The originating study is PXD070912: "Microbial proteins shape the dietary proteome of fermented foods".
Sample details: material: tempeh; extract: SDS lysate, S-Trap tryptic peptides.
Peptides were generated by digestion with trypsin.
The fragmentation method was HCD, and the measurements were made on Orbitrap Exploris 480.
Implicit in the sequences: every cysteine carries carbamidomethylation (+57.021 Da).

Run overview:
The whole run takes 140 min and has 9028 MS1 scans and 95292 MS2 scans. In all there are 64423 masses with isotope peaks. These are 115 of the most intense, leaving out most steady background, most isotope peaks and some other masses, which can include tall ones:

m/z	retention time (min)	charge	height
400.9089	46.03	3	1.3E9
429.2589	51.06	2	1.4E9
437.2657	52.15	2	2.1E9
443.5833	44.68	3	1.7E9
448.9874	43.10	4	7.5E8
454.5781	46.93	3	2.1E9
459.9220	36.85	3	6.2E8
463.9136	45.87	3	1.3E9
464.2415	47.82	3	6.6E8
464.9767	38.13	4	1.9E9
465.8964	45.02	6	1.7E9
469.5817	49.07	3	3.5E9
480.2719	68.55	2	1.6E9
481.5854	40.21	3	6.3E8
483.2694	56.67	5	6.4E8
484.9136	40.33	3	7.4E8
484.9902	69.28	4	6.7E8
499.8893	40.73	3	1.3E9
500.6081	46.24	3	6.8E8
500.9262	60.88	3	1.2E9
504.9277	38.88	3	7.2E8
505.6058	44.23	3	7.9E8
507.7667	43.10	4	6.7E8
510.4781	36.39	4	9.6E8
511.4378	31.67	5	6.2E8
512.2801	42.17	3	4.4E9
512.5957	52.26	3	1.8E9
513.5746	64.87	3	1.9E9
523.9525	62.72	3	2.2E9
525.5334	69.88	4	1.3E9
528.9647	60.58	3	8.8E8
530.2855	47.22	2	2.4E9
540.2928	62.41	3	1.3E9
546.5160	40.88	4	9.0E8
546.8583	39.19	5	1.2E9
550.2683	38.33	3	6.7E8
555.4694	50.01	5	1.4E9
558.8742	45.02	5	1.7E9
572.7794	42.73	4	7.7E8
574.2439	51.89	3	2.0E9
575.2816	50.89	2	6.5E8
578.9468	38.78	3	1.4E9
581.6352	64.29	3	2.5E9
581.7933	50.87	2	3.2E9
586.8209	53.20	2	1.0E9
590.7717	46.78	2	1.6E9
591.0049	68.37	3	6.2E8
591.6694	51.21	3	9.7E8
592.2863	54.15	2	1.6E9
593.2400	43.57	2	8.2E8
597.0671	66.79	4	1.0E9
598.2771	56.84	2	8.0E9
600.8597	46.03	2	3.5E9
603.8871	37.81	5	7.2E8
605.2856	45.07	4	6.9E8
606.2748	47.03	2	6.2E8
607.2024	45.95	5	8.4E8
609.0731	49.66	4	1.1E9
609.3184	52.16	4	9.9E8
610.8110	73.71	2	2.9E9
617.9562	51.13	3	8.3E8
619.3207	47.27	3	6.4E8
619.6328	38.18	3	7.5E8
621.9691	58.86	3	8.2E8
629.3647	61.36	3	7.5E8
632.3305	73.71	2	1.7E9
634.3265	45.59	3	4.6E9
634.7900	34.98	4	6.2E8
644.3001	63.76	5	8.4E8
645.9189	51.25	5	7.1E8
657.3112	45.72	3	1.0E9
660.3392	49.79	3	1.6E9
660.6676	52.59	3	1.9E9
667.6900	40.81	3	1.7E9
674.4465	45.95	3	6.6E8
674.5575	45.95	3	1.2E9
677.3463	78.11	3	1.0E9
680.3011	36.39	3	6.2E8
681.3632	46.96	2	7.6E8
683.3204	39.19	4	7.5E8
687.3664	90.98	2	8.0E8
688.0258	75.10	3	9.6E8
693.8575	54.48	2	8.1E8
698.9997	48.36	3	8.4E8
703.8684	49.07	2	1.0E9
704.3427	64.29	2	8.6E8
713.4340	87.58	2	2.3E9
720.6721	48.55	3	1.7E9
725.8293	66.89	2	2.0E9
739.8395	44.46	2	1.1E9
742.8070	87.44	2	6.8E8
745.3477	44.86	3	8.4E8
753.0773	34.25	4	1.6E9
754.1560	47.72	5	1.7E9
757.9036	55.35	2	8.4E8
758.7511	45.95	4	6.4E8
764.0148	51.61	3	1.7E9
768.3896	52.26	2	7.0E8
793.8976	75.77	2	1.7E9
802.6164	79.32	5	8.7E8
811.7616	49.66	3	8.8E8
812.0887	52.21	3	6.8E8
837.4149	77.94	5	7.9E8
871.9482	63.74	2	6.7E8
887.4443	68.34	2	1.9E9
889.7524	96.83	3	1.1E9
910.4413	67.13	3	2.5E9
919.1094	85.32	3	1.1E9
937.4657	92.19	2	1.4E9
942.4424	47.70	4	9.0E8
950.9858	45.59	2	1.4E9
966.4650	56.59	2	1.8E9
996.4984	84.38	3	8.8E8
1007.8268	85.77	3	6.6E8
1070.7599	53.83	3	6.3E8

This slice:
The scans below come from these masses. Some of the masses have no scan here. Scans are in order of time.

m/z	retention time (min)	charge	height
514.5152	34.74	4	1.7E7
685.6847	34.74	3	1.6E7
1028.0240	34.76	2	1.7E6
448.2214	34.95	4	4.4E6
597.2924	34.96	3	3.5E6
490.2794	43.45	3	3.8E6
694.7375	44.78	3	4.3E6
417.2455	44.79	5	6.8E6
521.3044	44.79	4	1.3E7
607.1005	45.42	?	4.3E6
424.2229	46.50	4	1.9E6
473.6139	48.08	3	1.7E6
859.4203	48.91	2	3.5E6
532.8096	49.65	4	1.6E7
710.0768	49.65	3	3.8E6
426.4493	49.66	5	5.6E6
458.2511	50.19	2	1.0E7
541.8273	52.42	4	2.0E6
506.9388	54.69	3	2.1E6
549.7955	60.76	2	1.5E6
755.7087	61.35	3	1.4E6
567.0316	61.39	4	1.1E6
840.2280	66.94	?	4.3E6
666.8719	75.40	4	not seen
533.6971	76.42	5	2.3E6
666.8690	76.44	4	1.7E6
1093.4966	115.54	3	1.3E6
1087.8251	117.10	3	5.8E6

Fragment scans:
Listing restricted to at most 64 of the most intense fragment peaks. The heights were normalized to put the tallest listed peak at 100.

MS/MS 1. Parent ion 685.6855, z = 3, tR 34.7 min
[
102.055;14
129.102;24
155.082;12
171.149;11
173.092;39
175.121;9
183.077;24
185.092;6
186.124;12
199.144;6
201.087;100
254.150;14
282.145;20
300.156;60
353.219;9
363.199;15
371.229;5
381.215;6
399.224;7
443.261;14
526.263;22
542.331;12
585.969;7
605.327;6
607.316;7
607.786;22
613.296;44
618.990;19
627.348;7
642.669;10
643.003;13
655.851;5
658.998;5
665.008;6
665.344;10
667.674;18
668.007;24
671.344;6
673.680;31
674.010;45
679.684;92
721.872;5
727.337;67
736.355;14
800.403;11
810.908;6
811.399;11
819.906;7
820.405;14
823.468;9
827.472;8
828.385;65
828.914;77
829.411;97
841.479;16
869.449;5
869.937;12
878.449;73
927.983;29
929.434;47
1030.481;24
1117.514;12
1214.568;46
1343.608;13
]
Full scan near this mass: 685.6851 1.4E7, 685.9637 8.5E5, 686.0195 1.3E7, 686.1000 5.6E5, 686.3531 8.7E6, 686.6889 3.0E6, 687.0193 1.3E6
Possible peptides:
  EAVVGKKEPSTTTNSYSTR (0.99)
Labelled peaks: 175.121 -> y1 | 363.199 -> y3 | 526.263 -> y4 | 613.296 -> y5 | 727.337 -> y6 | 828.385 -> y7 | 929.434 -> y8 | 1030.481 -> y9 | 1117.514 -> y10 | 1214.568 -> y11 | 607.786 -> y11++ | 1343.608 -> y12 | 736.355 -> y13++ | 800.403 -> y14++ | 828.914 -> y15++ | 878.449 -> y16++ | 585.969 -> y16+++ | 927.983 -> y17++ | 618.990 -> y17+++ | 642.669 -> y18+++ | 201.087 -> b2 | 300.156 -> b3 | 399.224 -> b4 | 841.479 -> b8 | 721.872 -> b14++ | 819.906 -> y15-H2O++ | 820.405 -> y15-NH3++ | 869.449 -> y16-H2O++ | 869.937 -> y16-NH3++ | 183.077 -> b2-H2O | 282.145 -> b3-H2O | 381.215 -> b4-H2O | 823.468 -> b8-H2O | 605.327 -> b12-H2O++ | 655.851 -> b13-H2O++ | 102.055 -> a1 | 173.092 -> a2 | 371.229 -> a4 | 679.684 -> parent-H2O+++ | 171.149 -> VV-CO internal | 185.092 -> PS internal | 186.124 -> GK internal | 199.144 -> VV internal | 443.261 -> GKKE internal | 643.003 -> y18+++ iso1 | 829.411 -> y15++ iso1

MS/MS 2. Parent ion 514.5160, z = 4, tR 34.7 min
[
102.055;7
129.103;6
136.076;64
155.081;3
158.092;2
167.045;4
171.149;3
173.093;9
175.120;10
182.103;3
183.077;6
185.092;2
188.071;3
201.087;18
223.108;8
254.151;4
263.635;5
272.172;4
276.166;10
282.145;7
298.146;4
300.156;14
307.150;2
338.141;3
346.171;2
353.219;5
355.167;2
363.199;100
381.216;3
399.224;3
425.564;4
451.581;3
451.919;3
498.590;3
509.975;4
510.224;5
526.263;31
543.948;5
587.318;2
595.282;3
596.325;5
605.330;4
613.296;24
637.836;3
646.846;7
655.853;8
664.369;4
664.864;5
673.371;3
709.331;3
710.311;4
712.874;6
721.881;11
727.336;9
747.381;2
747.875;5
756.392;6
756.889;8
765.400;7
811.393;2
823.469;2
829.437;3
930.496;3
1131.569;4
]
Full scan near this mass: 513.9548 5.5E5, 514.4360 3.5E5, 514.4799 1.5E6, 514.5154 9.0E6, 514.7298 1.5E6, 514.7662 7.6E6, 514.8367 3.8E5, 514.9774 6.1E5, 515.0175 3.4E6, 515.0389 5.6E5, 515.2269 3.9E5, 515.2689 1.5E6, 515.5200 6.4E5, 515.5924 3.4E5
Same neutral mass as scan 1, at another charge and at about the same time. Shared peaks include that scan's b3, b4, b14++, y1, y3, y4, y5 and y6.
Possible peptides:
  EAVVGKKEPSTTTNSYSTR (0.99)
Labelled peaks: 175.120 -> y1 | 276.166 -> y2 | 363.199 -> y3 | 182.103 -> y3++ | 526.263 -> y4 | 263.635 -> y4++ | 613.296 -> y5 | 307.150 -> y5++ | 727.336 -> y6 | 201.087 -> b2 | 300.156 -> b3 | 399.224 -> b4 | 664.864 -> b13++ | 721.881 -> b14++ | 765.400 -> b15++ | 158.092 -> y1-NH3 | 346.171 -> y3-NH3 | 595.282 -> y5-H2O | 298.146 -> y5-H2O++ | 709.331 -> y6-H2O | 710.311 -> y6-NH3 | 355.167 -> y6-H2O++ | 183.077 -> b2-H2O | 282.145 -> b3-H2O | 381.216 -> b4-H2O | 823.469 -> b8-H2O | 605.330 -> b12-H2O++ | 655.853 -> b13-H2O++ | 712.874 -> b14-H2O++ | 756.392 -> b15-H2O++ | 756.889 -> b15-NH3++ | 102.055 -> a1 | 173.093 -> a2 | 185.092 -> PS internal | 136.076 -> imm. Y

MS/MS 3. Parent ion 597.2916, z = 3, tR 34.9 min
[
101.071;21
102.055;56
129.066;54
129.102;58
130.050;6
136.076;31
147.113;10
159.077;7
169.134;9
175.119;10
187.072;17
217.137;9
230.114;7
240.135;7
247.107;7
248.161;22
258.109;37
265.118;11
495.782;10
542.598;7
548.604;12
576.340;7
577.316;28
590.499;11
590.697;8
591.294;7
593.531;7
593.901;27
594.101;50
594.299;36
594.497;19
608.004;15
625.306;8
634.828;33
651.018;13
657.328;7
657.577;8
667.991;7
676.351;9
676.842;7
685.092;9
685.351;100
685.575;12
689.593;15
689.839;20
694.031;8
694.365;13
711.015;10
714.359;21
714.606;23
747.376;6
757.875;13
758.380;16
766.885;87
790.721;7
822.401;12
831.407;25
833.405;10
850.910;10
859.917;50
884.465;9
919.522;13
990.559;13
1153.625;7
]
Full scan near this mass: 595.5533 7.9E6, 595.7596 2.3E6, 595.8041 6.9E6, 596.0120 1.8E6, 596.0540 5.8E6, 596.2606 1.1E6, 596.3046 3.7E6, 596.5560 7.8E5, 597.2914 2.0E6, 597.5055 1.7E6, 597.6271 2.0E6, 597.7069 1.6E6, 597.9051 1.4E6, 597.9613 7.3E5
Possible peptides:
  AGEYTDYASQKAKETK (0.99)
Labelled peaks: 147.113 -> y1 | 248.161 -> y2 | 576.340 -> y5 | 919.522 -> y8 | 990.559 -> y9 | 495.782 -> y9++ | 1153.625 -> y10 | 577.316 -> y10++ | 634.828 -> y11++ | 685.351 -> y12++ | 766.885 -> y13++ | 831.407 -> y14++ | 859.917 -> y15++ | 129.066 -> b2 | 258.109 -> b3 | 129.102 -> y1-H2O | 676.351 -> y12-H2O++ | 676.842 -> y12-NH3++ | 757.875 -> y13-H2O++ | 822.401 -> y14-H2O++ | 850.910 -> y15-H2O++ | 101.071 -> a2 | 230.114 -> a3 | 591.294 -> parent-H2O+++ | 159.077 -> AS internal | 187.072 -> GE internal | 247.107 -> YT-H2O internal | 265.118 -> YT internal | 102.055 -> imm. E | 136.076 -> imm. Y | 758.380 -> y13-H2O++ iso1

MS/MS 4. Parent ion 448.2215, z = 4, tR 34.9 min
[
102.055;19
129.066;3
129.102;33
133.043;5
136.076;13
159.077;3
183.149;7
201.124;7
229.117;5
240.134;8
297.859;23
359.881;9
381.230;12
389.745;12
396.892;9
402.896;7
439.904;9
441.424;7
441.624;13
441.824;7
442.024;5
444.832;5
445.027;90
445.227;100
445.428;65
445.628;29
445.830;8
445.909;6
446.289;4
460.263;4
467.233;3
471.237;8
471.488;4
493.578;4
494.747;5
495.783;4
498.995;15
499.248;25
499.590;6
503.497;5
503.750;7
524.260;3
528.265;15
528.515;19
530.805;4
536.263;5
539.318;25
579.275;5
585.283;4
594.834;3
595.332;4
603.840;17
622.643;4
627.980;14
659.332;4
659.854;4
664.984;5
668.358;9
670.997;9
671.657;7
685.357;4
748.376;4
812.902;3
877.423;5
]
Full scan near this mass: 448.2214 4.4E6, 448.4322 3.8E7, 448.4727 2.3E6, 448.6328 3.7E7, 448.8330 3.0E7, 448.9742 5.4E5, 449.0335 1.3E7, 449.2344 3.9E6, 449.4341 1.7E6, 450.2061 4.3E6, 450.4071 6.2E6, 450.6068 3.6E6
Same neutral mass as scan 3, in a different charge state and at about the same time. The peaks in common include scan 3's b2, y9++ and y12++.
Possible peptides:
  AGEYTDYASQKAKETK (0.90)
Labelled peaks: 460.263 -> y8++ | 495.783 -> y9++ | 685.357 -> y12++ | 129.066 -> b2 | 129.102 -> y1-H2O | 102.055 -> imm. E | 136.076 -> imm. Y

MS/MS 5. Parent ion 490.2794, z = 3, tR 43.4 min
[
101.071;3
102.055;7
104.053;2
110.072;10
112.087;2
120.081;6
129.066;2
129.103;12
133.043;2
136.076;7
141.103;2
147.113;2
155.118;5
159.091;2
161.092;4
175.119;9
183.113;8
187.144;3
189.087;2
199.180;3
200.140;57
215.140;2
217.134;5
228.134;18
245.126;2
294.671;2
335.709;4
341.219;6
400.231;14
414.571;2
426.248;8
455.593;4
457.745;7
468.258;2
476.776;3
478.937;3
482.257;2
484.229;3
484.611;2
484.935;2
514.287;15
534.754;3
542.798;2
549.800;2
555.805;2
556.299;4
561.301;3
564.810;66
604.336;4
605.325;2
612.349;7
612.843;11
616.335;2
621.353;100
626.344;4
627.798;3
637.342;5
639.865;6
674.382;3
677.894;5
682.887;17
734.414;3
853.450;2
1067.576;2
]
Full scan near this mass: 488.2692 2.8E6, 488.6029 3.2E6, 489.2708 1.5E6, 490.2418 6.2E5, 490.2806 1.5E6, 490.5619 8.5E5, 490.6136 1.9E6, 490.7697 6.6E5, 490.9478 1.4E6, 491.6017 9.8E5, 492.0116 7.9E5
Possible peptides:
  NLLTLDEKNPRR (0.99)
Labelled peaks: 175.119 -> y1 | 335.709 -> y5++ | 400.231 -> y6++ | 457.745 -> y7++ | 514.287 -> y8++ | 564.810 -> y9++ | 621.353 -> y10++ | 414.571 -> y10+++ | 677.894 -> y11++ | 228.134 -> b2 | 341.219 -> b3 | 555.805 -> y9-H2O++ | 556.299 -> y9-NH3++ | 612.349 -> y10-H2O++ | 612.843 -> y10-NH3++ | 561.301 -> b10-NH3++ | 200.140 -> a2 | 187.144 -> LT-CO internal | 215.140 -> LT internal | 102.055 -> imm. E | 112.087 -> imm. R-NH3

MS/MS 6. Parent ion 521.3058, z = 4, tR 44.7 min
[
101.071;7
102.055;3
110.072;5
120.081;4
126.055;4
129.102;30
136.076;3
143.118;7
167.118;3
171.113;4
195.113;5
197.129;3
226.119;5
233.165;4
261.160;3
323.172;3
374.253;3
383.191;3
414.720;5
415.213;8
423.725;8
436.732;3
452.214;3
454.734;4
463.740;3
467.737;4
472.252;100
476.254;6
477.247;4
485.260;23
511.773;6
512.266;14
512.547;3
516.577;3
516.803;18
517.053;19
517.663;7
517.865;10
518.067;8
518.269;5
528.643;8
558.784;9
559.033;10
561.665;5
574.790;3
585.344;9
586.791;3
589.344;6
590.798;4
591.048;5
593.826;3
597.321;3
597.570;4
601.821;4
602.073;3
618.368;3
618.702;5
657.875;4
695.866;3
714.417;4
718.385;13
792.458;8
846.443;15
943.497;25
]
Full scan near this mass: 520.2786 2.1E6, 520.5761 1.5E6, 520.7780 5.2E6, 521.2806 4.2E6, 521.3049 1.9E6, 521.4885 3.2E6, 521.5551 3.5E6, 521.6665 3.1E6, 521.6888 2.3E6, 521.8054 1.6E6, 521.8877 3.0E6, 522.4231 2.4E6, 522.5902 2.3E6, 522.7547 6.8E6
Possible peptides:
  QTVAVGVIKNVEKKDPTGAK (0.90)
Labelled peaks: 593.826 -> y11++ | 657.875 -> y12++ | 714.417 -> y13++ | 792.458 -> y15++ | 528.643 -> y15+++ | 561.665 -> y16+++ | 585.344 -> y17+++ | 618.368 -> y18+++ | 129.102 -> y1-H2O | 383.191 -> b4-NH3 | 101.071 -> a1 | 516.803 -> parent-H2O++++ | 517.053 -> parent-NH3++++ | 102.055 -> imm. E | 618.702 -> y18+++ iso1

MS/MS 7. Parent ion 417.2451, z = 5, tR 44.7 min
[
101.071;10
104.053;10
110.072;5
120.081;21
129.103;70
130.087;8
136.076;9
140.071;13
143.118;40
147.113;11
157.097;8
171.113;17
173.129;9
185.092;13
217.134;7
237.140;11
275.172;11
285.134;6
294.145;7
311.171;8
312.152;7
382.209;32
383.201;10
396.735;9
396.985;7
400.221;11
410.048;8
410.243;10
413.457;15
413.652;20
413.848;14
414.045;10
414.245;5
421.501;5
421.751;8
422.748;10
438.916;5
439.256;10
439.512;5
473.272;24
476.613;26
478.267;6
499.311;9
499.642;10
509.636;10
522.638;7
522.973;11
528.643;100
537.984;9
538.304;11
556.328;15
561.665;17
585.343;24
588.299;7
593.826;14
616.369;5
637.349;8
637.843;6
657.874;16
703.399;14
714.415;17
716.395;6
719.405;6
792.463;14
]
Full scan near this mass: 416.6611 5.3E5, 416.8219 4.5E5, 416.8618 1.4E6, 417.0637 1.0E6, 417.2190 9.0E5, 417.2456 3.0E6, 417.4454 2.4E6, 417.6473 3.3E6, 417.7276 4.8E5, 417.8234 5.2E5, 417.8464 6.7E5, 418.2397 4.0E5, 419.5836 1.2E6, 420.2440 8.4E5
Same neutral mass as scan 6, at another charge and at about the same time. The peaks in common include that scan's y11++, y12++, y13++, y15++, y15+++, y16+++ and y17+++.
Possible peptides:
  QTVAVGVIKNVEKKDPTGAK (0.99)
Labelled peaks: 147.113 -> y1 | 275.172 -> y3 | 473.272 -> y5 | 237.140 -> y5++ | 588.299 -> y6 | 716.395 -> y7 | 422.748 -> y8++ | 593.826 -> y11++ | 657.874 -> y12++ | 438.916 -> y12+++ | 714.415 -> y13++ | 476.613 -> y13+++ | 509.636 -> y14+++ | 792.463 -> y15++ | 528.643 -> y15+++ | 561.665 -> y16+++ | 585.343 -> y17+++ | 400.221 -> b4 | 129.103 -> y1-H2O | 130.087 -> y1-NH3 | 478.267 -> y9-H2O++ | 311.171 -> b3-H2O | 312.152 -> b3-NH3 | 382.209 -> b4-H2O | 538.304 -> b6-H2O | 101.071 -> a1 | 143.118 -> VA-CO internal | 157.097 -> VG internal | 171.113 -> VA internal

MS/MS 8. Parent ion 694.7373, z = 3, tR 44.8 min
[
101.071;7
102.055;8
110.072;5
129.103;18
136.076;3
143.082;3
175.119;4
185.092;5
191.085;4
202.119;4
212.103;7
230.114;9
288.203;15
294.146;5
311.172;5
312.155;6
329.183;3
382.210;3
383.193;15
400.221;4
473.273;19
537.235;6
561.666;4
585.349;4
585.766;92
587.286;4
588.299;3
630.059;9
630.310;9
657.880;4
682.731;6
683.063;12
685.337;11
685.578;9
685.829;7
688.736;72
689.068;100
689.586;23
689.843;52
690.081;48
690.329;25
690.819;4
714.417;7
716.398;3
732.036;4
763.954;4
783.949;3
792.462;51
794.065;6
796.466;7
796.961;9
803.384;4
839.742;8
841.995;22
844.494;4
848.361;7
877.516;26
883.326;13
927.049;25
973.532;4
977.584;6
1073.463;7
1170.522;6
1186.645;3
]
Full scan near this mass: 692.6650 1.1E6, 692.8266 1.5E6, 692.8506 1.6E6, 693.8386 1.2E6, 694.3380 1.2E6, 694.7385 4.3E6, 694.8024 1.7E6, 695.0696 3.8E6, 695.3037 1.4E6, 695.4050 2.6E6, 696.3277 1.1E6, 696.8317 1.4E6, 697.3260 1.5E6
Same neutral mass as scan 7, at another charge and at about the same time. The peaks in common include scan 7's b4, y5, y6, y7, y12++, y13++, y15++ and y17+++.
Possible peptides:
  QTVAVGVIKNVEKKDPTGAK (0.99)
Labelled peaks: 473.273 -> y5 | 588.299 -> y6 | 716.398 -> y7 | 844.494 -> y8 | 973.532 -> y9 | 1186.645 -> y11 | 657.880 -> y12++ | 714.417 -> y13++ | 763.954 -> y14++ | 792.462 -> y15++ | 841.995 -> y16++ | 877.516 -> y17++ | 585.349 -> y17+++ | 927.049 -> y18++ | 977.584 -> y19++ | 230.114 -> b2 | 329.183 -> b3 | 400.221 -> b4 | 129.103 -> y1-H2O | 783.949 -> y15-NH3++ | 212.103 -> b2-H2O | 311.172 -> b3-H2O | 312.155 -> b3-NH3 | 382.210 -> b4-H2O | 383.193 -> b4-NH3 | 796.466 -> b15-H2O++ | 796.961 -> b15-NH3++ | 101.071 -> a1 | 202.119 -> a2 | 688.736 -> parent-H2O+++ | 689.068 -> parent-NH3+++ | 102.055 -> imm. E

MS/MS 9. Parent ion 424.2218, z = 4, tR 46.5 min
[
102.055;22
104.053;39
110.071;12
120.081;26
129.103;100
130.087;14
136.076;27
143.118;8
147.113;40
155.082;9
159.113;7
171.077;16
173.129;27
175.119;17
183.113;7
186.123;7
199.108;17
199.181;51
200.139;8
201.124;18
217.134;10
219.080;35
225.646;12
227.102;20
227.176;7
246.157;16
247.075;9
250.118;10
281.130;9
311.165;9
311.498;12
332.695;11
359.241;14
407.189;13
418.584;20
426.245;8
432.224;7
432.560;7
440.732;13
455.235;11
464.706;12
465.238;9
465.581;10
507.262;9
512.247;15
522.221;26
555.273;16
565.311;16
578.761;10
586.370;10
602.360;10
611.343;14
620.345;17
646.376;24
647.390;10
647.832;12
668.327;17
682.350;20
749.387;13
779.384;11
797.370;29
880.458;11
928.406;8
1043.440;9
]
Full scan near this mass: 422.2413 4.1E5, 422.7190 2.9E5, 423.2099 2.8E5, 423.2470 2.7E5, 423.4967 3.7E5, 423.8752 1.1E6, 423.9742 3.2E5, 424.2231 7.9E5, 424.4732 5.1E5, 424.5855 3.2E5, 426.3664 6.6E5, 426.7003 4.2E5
Possible peptides:
  MAKPEASVTDVDFKR (0.75)
  something else (0.25)
Labelled peaks: 175.119 -> y1 | 225.646 -> y3++ | 565.311 -> y4 | 332.695 -> y5++ | 880.458 -> y7 | 440.732 -> y7++ | 682.350 -> y12++ | 455.235 -> y12+++ | 507.262 -> b14+++ | 217.134 -> y3-NH3++ | 646.376 -> y5-H2O | 432.224 -> y7-NH3++ | 102.055 -> imm. E | 104.053 -> imm. M | 120.081 -> imm. F

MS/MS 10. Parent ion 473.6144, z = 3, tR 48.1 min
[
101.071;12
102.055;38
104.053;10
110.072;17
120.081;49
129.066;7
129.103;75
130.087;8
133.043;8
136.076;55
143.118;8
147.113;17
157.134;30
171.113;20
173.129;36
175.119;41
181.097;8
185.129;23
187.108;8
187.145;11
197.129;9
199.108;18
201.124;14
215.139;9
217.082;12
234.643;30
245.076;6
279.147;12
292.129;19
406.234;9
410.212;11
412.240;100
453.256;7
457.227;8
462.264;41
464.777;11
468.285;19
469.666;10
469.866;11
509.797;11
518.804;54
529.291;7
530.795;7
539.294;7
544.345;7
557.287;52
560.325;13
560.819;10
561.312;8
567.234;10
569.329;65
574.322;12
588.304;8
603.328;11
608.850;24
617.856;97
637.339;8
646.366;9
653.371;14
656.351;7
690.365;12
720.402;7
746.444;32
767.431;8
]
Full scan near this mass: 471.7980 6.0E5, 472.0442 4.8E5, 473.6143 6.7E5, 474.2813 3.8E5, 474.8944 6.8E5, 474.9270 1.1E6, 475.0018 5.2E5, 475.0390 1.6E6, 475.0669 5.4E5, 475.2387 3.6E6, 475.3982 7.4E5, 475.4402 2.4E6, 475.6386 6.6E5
Possible peptides:
  LAPTIGIAVDHRR (0.98)
Labelled peaks: 175.119 -> y1 | 234.643 -> y3++ | 462.264 -> y8++ | 518.804 -> y9++ | 569.329 -> y10++ | 617.856 -> y11++ | 412.240 -> y11+++ | 653.371 -> y12++ | 185.129 -> b2 | 453.256 -> y8-H2O++ | 509.797 -> y9-H2O++ | 560.325 -> y10-H2O++ | 560.819 -> y10-NH3++ | 608.850 -> y11-H2O++ | 157.134 -> a2 | 110.072 -> imm. H

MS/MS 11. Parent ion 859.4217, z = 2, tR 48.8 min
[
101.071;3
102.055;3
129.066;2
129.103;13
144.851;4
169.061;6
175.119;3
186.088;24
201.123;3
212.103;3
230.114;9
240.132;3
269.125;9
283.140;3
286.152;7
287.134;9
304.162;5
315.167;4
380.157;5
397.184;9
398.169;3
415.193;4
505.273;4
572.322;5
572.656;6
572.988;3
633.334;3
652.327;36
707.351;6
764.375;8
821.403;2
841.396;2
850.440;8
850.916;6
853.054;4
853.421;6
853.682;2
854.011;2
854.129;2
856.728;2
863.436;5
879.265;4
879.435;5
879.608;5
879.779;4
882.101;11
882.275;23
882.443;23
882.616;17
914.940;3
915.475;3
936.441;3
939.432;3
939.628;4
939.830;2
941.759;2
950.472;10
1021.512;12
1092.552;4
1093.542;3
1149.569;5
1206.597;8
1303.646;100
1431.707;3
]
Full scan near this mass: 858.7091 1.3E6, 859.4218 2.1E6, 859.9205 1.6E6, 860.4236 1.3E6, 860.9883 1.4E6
Possible peptides:
  GQTQPGGAASVMQSAATR (0.99)
Labelled peaks: 175.119 -> y1 | 505.273 -> y5 | 633.334 -> y6 | 764.375 -> y7 | 863.436 -> y8 | 950.472 -> y9 | 1021.512 -> y10 | 1092.552 -> y11 | 1149.569 -> y12 | 1206.597 -> y13 | 1303.646 -> y14 | 652.327 -> y14++ | 1431.707 -> y15 | 186.088 -> b2 | 287.134 -> b3 | 415.193 -> b4 | 707.351 -> y15-H2O++ | 169.061 -> b2-NH3 | 269.125 -> b3-H2O | 397.184 -> b4-H2O | 398.169 -> b4-NH3 | 850.916 -> parent-NH3++ | 129.066 -> GA internal | 212.103 -> PGG internal | 230.114 -> QT internal | 283.140 -> QPG internal | 101.071 -> imm. Q

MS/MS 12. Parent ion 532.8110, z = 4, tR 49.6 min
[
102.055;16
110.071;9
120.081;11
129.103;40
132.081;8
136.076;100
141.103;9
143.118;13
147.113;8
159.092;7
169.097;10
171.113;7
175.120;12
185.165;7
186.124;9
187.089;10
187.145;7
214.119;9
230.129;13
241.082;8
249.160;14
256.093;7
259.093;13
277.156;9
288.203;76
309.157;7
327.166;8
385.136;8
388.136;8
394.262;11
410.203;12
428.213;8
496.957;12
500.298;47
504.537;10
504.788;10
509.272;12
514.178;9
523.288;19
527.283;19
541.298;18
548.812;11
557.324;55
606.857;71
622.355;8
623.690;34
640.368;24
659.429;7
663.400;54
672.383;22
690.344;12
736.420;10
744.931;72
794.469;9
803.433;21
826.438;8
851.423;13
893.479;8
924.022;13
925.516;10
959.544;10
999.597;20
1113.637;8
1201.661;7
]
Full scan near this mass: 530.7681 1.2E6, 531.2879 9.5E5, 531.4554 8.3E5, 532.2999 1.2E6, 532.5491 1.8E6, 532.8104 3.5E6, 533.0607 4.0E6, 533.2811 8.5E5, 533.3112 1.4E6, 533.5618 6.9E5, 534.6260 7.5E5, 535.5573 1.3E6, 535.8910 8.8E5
Possible peptides:
  IPAGTTVYLVNPDKKKDLR (0.99)
Labelled peaks: 175.120 -> y1 | 288.203 -> y2 | 394.262 -> y6++ | 999.597 -> y8 | 500.298 -> y8++ | 1113.637 -> y9 | 557.324 -> y9++ | 606.857 -> y10++ | 663.400 -> y11++ | 744.931 -> y12++ | 496.957 -> y12+++ | 794.469 -> y13++ | 924.022 -> y16++ | 959.544 -> y17++ | 672.383 -> y18+++ | 504.537 -> y18++++ | 541.298 -> b6 | 640.368 -> b7 | 803.433 -> b8 | 548.812 -> y9-NH3++ | 736.420 -> y12-NH3++ | 523.288 -> b6-H2O | 622.355 -> b7-H2O | 141.103 -> PA-CO internal | 169.097 -> PA internal | 186.124 -> VN-CO internal | 214.119 -> VN internal | 249.160 -> YL-CO internal | 277.156 -> YL internal | 327.166 -> PAGT internal | 428.213 -> PAGTT internal | 527.283 -> PAGTTV internal | 136.076 -> imm. Y | 504.788 -> y18++++ iso1

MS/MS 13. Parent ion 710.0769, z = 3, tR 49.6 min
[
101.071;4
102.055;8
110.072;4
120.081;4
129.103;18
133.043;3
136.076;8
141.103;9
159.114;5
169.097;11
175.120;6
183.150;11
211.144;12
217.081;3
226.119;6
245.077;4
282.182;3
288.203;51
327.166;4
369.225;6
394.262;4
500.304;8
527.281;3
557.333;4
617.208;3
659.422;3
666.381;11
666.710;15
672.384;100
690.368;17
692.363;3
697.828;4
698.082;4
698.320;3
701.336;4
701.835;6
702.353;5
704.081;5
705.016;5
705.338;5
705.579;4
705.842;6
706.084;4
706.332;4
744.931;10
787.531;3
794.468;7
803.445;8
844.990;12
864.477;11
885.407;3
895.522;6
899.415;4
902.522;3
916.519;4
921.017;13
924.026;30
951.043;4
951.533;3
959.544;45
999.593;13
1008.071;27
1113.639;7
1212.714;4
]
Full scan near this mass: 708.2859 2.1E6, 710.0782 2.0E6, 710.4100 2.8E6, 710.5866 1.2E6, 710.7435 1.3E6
The same neutral mass as scan 12, in a different charge state and at about the same time. Shared peaks include that scan's y8++, y9, y9++, y12++, y13++, y16++, y17++ and y18+++.
Possible peptides:
  IPAGTTVYLVNPDKKKDLR (0.99)
Labelled peaks: 175.120 -> y1 | 288.203 -> y2 | 659.422 -> y5 | 394.262 -> y6++ | 999.593 -> y8 | 500.304 -> y8++ | 1113.639 -> y9 | 557.333 -> y9++ | 1212.714 -> y10 | 744.931 -> y12++ | 794.468 -> y13++ | 844.990 -> y14++ | 895.522 -> y15++ | 924.026 -> y16++ | 959.544 -> y17++ | 1008.071 -> y18++ | 672.384 -> y18+++ | 211.144 -> b2 | 282.182 -> b3 | 916.519 -> b9 | 921.017 -> b17++ | 951.043 -> y17-NH3++ | 183.150 -> a2 | 704.081 -> parent-H2O+++ | 141.103 -> PA-CO internal | 169.097 -> PA internal | 226.119 -> PAG internal | 327.166 -> PAGT internal | 527.281 -> PAGTTV internal | 136.076 -> imm. Y

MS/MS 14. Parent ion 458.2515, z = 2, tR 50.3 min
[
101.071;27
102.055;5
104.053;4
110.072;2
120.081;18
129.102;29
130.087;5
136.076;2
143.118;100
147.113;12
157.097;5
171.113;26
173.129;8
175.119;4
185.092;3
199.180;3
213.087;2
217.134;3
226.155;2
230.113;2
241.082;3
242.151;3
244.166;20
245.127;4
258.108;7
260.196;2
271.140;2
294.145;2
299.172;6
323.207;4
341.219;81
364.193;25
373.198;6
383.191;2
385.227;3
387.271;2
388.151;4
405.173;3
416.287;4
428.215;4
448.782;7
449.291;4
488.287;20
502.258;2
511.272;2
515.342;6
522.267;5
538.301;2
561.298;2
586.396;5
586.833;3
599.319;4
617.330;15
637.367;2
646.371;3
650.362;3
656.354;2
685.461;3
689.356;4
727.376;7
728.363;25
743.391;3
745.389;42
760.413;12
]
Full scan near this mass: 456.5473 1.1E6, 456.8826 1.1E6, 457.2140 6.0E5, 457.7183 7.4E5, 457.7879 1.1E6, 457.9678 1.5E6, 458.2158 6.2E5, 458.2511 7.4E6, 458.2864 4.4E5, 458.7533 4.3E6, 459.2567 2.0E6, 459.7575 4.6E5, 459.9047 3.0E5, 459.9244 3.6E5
Possible peptides:
  GLQEFPPK (0.99)
Labelled peaks: 147.113 -> y1 | 244.166 -> y2 | 341.219 -> y3 | 488.287 -> y4 | 617.330 -> y5 | 745.389 -> y6 | 373.198 -> y6++ | 171.113 -> b2 | 299.172 -> b3 | 428.215 -> b4 | 129.102 -> y1-H2O | 130.087 -> y1-NH3 | 226.155 -> y2-H2O | 323.207 -> y3-H2O | 599.319 -> y5-H2O | 727.376 -> y6-H2O | 728.363 -> y6-NH3 | 364.193 -> y6-H2O++ | 143.118 -> a2 | 217.134 -> FP-CO internal | 230.113 -> QE-CO internal | 242.151 -> LQ internal | 245.127 -> FP internal | 258.108 -> QE internal | 101.071 -> imm. Q | 102.055 -> imm. E | 120.081 -> imm. F

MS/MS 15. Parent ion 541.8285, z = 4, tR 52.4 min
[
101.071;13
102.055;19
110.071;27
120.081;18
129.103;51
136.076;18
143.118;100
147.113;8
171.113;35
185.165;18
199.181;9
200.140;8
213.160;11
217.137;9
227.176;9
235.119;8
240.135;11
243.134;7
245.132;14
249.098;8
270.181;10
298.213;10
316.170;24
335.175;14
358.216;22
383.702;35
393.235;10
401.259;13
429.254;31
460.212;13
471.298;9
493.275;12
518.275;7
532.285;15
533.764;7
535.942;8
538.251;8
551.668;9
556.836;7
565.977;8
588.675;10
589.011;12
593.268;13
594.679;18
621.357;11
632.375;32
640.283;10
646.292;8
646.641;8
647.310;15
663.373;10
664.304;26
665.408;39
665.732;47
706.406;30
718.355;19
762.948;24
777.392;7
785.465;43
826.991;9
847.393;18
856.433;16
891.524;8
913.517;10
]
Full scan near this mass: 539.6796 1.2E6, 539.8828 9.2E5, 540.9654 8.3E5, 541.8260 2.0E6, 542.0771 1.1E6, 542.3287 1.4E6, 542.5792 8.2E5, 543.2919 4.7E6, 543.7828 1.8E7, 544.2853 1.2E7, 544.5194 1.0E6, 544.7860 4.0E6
Possible peptides:
  GIVLEKIGIEAKQPNSAIRK (0.99)
Labelled peaks: 147.113 -> y1 | 785.465 -> y7 | 393.235 -> y7++ | 913.517 -> y8 | 556.836 -> y10++ | 621.357 -> y11++ | 706.406 -> y13++ | 762.948 -> y14++ | 826.991 -> y15++ | 551.668 -> y15+++ | 891.524 -> y16++ | 594.679 -> y16+++ | 632.375 -> y17+++ | 665.408 -> y18+++ | 171.113 -> b2 | 270.181 -> b3 | 129.103 -> y1-H2O | 200.140 -> y3-NH3++ | 143.118 -> a2 | 101.071 -> imm. Q | 102.055 -> imm. E

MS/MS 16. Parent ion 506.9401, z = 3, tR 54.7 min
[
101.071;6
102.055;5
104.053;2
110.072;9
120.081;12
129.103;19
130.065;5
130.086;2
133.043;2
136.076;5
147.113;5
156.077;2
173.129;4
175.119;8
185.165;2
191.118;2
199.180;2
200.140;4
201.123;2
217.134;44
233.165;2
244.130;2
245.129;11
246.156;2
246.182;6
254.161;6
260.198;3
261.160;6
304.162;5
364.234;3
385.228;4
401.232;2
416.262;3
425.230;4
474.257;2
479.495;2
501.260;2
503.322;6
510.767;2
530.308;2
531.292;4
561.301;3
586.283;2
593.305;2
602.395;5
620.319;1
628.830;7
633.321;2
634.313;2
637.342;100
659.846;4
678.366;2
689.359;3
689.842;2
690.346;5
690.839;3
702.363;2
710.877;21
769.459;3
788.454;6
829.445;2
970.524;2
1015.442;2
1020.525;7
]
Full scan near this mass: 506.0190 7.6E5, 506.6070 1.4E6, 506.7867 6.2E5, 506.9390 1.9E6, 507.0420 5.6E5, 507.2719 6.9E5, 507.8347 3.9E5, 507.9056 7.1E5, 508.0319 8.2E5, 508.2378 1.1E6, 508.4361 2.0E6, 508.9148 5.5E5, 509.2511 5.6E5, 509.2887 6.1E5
Possible peptides:
  AKDWTQGEVSGVLK with an M+1 precursor (0.85)
  something else (0.15)
Labelled peaks: 147.113 -> y1 | 260.198 -> y2 | 503.322 -> y5 | 602.395 -> y6 | 788.454 -> y8 | 659.846 -> y12++ | 200.140 -> b2 | 129.103 -> y1-H2O | 130.086 -> y1-NH3 | 101.071 -> imm. Q | 102.055 -> imm. E

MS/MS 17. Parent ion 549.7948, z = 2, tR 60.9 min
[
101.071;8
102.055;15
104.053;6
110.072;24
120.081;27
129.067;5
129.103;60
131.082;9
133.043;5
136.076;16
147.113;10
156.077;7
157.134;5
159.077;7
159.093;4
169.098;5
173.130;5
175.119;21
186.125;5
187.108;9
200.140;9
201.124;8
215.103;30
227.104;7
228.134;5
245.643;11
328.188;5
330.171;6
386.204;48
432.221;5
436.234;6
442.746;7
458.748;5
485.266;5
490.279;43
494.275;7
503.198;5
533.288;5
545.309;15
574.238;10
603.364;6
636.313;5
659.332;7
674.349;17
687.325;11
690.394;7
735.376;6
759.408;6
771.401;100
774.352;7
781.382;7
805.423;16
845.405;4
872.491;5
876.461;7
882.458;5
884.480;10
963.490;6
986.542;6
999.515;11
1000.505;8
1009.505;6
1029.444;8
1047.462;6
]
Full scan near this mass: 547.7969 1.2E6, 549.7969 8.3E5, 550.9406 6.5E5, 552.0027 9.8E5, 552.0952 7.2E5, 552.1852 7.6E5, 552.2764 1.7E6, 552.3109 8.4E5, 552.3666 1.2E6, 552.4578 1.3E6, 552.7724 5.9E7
Possible peptides:
  VDLPEIQER (0.99)
Labelled peaks: 175.119 -> y1 | 432.221 -> y3 | 545.309 -> y4 | 674.349 -> y5 | 771.401 -> y6 | 386.204 -> y6++ | 884.480 -> y7 | 442.746 -> y7++ | 999.515 -> y8 | 215.103 -> b2 | 328.188 -> b3 | 187.108 -> a2 | 101.071 -> imm. Q | 102.055 -> imm. E

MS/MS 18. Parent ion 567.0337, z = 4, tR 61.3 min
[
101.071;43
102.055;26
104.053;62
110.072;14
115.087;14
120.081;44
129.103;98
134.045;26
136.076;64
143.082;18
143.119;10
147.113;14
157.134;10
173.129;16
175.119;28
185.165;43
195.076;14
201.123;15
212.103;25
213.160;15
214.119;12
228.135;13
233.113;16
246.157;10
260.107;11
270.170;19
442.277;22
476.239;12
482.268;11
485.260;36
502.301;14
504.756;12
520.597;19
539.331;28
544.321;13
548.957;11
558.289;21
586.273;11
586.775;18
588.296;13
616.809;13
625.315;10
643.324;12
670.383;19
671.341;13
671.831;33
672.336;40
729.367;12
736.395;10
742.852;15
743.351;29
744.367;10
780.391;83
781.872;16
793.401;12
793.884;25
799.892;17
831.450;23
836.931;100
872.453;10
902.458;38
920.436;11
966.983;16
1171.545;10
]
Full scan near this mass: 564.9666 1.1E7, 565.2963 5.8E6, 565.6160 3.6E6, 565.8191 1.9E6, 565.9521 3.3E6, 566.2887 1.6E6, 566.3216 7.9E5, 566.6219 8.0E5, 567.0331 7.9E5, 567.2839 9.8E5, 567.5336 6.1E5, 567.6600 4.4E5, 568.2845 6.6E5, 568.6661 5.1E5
Possible peptides:
  AAADKEKGTKFAPEDIMQTVD (0.90)
Labelled peaks: 134.045 -> y1 | 233.113 -> y2 | 143.082 -> b2 | 214.119 -> b3 | 872.453 -> b9 | 780.391 -> b15++ | 520.597 -> b15+++ | 836.931 -> b16++ | 558.289 -> b16+++ | 902.458 -> b17++ | 115.087 -> a2 | 101.071 -> imm. Q | 102.055 -> imm. E | 104.053 -> imm. M | 120.081 -> imm. F

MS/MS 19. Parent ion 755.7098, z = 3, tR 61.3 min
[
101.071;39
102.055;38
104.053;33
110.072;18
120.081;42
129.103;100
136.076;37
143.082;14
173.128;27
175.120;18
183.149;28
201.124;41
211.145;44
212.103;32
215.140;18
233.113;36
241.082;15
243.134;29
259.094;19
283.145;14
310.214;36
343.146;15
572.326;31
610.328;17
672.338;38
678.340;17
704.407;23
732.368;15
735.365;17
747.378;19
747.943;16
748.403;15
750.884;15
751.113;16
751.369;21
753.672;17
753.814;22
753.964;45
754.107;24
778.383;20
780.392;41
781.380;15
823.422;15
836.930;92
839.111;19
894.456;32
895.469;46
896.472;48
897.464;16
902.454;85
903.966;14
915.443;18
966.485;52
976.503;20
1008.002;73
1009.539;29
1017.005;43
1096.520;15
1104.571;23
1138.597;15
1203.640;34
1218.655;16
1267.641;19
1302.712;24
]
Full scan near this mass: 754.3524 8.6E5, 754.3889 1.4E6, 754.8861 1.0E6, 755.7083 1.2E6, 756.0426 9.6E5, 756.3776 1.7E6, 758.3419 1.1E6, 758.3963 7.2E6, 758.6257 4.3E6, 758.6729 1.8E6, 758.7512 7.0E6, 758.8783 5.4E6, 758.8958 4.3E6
Same neutral mass as scan 18, in a different charge state and at about the same time. The peaks in common include scan 18's b2, b15++, b16++, b17++ and y2.
Possible peptides:
  AAADKEKGTKFAPEDIMQTVD (0.90)
Labelled peaks: 233.113 -> y2 | 143.082 -> b2 | 1218.655 -> b12 | 780.392 -> b15++ | 836.930 -> b16++ | 902.454 -> b17++ | 966.485 -> b18++ | 1017.005 -> b19++ | 1008.002 -> b19-H2O++ | 101.071 -> imm. Q | 102.055 -> imm. E | 104.053 -> imm. M | 120.081 -> imm. F

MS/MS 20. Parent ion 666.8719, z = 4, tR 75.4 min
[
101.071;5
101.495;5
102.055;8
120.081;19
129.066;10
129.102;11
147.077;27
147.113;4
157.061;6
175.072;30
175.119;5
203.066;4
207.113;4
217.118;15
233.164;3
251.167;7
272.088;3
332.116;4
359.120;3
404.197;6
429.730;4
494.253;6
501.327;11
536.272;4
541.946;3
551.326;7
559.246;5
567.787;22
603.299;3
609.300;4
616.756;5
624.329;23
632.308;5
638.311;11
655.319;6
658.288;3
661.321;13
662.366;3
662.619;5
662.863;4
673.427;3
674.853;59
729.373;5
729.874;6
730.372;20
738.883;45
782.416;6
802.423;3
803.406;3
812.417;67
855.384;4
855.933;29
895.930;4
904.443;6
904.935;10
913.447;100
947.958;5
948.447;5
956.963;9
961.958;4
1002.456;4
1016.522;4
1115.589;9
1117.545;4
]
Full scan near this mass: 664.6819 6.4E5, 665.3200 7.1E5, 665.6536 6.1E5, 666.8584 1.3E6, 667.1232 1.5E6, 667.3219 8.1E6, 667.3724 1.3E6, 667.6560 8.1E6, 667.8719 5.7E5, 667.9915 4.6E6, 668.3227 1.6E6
Possible peptides:
  ELFRTDGEQVLKFPPPHVIQVSK (0.60)
  something else (0.40)
Labelled peaks: 147.113 -> y1 | 673.427 -> y6 | 551.326 -> y10++ | 948.447 -> b8 | 782.416 -> b13++ | 129.102 -> y1-H2O | 217.118 -> y2-NH3 | 102.055 -> a1 | 662.366 -> parent-H2O++++ | 662.619 -> parent-NH3++++ | 101.071 -> imm. Q | 120.081 -> imm. F

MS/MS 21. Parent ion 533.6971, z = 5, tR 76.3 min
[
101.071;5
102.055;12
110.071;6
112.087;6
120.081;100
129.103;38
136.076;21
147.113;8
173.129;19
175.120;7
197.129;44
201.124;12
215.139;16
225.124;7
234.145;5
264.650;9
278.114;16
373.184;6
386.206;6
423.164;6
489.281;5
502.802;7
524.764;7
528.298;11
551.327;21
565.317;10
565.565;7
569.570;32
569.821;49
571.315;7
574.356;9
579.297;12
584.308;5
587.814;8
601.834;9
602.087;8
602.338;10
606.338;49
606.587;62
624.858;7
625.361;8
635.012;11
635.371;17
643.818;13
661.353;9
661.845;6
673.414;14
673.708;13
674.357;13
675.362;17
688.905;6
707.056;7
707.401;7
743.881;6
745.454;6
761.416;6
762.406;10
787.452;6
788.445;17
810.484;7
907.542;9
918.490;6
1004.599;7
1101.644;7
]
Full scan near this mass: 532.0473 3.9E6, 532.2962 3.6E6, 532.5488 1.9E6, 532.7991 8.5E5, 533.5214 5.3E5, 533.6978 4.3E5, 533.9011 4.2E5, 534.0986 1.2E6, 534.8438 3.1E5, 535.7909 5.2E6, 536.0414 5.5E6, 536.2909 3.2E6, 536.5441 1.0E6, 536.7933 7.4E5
Possible peptides:
  ELFRTDGEQVLKFPPPHVIQVSK (0.99)
Labelled peaks: 147.113 -> y1 | 234.145 -> y2 | 574.356 -> y5 | 810.484 -> y7 | 907.542 -> y8 | 1004.599 -> y9 | 502.802 -> y9++ | 1101.644 -> y10 | 551.327 -> y10++ | 624.858 -> y11++ | 688.905 -> y12++ | 745.454 -> y13++ | 707.056 -> y19+++ | 129.103 -> y1-H2O | 225.124 -> b2-H2O | 528.298 -> b4-H2O | 264.650 -> b4-H2O++ | 373.184 -> b6-NH3++ | 102.055 -> a1 | 215.139 -> a2 | 101.071 -> imm. Q | 110.071 -> imm. H | 112.087 -> imm. R-NH3 | 120.081 -> imm. F | 625.361 -> y11++ iso1

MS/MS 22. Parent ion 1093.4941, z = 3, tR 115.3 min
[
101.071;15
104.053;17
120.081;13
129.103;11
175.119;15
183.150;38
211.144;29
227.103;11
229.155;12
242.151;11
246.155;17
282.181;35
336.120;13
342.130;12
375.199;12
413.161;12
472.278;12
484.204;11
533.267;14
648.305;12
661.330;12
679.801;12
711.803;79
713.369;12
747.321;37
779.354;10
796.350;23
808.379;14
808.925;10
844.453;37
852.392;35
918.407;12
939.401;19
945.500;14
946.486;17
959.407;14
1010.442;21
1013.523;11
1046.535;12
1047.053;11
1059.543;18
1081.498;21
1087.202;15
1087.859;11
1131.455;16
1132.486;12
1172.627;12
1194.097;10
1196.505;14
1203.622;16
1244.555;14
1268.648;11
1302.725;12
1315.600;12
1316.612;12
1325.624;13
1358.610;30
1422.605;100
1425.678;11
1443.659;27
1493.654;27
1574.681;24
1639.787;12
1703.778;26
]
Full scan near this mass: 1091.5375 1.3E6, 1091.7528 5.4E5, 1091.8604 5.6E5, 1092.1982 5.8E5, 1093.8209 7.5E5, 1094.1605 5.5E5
Possible peptides:
  YGDVFDVYGDLAQMPIAPEDAAMM[+15.9949]QSAEAR with an M+1 precursor (0.55)
  YGDVFDVYGDLAQMPIAPEDAAM[+15.9949]MQSAEAR with an M+1 precursor (0.40)
Labelled peaks under the best match: 175.119 -> y1 | 246.155 -> y2 | 375.199 -> y3 | 533.267 -> y5 | 661.330 -> y6 | 939.401 -> y8 | 1010.442 -> y9 | 1081.498 -> y10 | 1196.505 -> y11 | 1422.605 -> y13 | 711.803 -> y13++ | 1493.654 -> y14 | 747.321 -> y14++ | 1703.778 -> y16 | 852.392 -> y16++ | 336.120 -> b3 | 796.350 -> b7 | 959.407 -> b8 | 1131.455 -> b10 | 1244.555 -> b11 | 1315.600 -> b12 | 1443.659 -> b13 | 1574.681 -> b14 | 1358.610 -> y13-CH4SO | 679.801 -> y13-CH4SO++ | 1639.787 -> y16-CH4SO | 183.150 -> PI-CO internal | 211.144 -> PI internal | 227.103 -> PE internal | 282.181 -> PIA internal | 342.130 -> PED internal | 484.204 -> PEDAA internal | 101.071 -> imm. Q | 104.053 -> imm. M | 120.081 -> imm. F | 1316.612 -> b12 iso1

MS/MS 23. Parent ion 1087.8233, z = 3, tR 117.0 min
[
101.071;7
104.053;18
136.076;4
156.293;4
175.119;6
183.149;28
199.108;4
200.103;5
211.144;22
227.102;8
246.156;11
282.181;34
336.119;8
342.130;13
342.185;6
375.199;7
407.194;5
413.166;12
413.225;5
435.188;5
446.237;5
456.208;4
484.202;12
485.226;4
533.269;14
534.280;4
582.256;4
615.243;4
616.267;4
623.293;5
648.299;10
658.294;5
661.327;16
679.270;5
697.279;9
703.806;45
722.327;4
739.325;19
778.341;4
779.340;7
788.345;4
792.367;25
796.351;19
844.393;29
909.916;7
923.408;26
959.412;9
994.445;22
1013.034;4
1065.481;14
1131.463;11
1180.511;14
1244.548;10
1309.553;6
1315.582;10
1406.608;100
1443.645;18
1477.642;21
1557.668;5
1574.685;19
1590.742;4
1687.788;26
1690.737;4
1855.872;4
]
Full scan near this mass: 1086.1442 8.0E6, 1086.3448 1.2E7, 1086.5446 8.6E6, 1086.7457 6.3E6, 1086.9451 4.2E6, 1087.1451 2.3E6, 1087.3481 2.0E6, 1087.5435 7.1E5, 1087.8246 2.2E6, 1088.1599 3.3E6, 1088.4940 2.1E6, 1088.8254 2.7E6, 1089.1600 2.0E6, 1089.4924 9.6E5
Possible peptides:
  YGDVFDVYGDLAQMPIAPEDAAMMQSAEAR (0.99)
Labelled peaks: 175.119 -> y1 | 246.156 -> y2 | 375.199 -> y3 | 446.237 -> y4 | 533.269 -> y5 | 661.327 -> y6 | 792.367 -> y7 | 923.408 -> y8 | 994.445 -> y9 | 1065.481 -> y10 | 1180.511 -> y11 | 1309.553 -> y12 | 1406.608 -> y13 | 703.806 -> y13++ | 1477.642 -> y14 | 739.325 -> y14++ | 1687.788 -> y16 | 844.393 -> y16++ | 909.916 -> y17++ | 336.119 -> b3 | 435.188 -> b4 | 582.256 -> b5 | 697.279 -> b6 | 796.351 -> b7 | 959.412 -> b8 | 1131.463 -> b10 | 1244.548 -> b11 | 1315.582 -> b12 | 1443.645 -> b13 | 1574.685 -> b14 | 1855.872 -> b17 | 679.270 -> b6-H2O | 778.341 -> b7-H2O | 1557.668 -> b14-NH3 | 407.194 -> a4 | 183.149 -> PI-CO internal | 199.108 -> PE-CO internal | 200.103 -> AQ internal | 211.144 -> PI internal | 227.102 -> PE internal | 282.181 -> PIA internal | 342.130 -> PED internal | 342.185 -> MPI internal | 413.166 -> APED internal | 413.225 -> MPIA internal | 484.202 -> PEDAA internal | 615.243 -> PEDAAM internal | 101.071 -> imm. Q | 104.053 -> imm. M | 136.076 -> imm. Y

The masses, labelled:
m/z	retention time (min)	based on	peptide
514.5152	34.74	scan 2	EAVVGKKEPSTTTNSYSTR
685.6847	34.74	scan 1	EAVVGKKEPSTTTNSYSTR
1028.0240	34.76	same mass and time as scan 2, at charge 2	EAVVGKKEPSTTTNSYSTR
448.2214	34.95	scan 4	AGEYTDYASQKAKETK
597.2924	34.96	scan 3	AGEYTDYASQKAKETK
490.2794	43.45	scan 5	NLLTLDEKNPRR
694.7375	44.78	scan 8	QTVAVGVIKNVEKKDPTGAK
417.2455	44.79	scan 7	QTVAVGVIKNVEKKDPTGAK
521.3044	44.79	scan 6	QTVAVGVIKNVEKKDPTGAK
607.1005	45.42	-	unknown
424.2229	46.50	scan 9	MAKPEASVTDVDFKR (uncertain)
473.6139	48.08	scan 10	LAPTIGIAVDHRR
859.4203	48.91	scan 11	GQTQPGGAASVMQSAATR
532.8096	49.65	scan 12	IPAGTTVYLVNPDKKKDLR
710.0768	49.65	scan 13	IPAGTTVYLVNPDKKKDLR
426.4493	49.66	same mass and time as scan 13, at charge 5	IPAGTTVYLVNPDKKKDLR
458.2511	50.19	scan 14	GLQEFPPK
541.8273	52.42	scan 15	GIVLEKIGIEAKQPNSAIRK
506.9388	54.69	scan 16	AKDWTQGEVSGVLK with an M+1 precursor
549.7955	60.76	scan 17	VDLPEIQER
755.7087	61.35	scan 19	AAADKEKGTKFAPEDIMQTVD
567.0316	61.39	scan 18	AAADKEKGTKFAPEDIMQTVD
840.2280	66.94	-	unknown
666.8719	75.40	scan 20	ELFRTDGEQVLKFPPPHVIQVSK (uncertain)
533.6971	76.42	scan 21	ELFRTDGEQVLKFPPPHVIQVSK
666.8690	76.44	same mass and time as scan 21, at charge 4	ELFRTDGEQVLKFPPPHVIQVSK
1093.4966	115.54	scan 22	YGDVFDVYGDLAQMPIAPEDAAMM[+15.9949]QSAEAR with an M+1 precursor (site uncertain)
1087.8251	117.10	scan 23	YGDVFDVYGDLAQMPIAPEDAAMMQSAEAR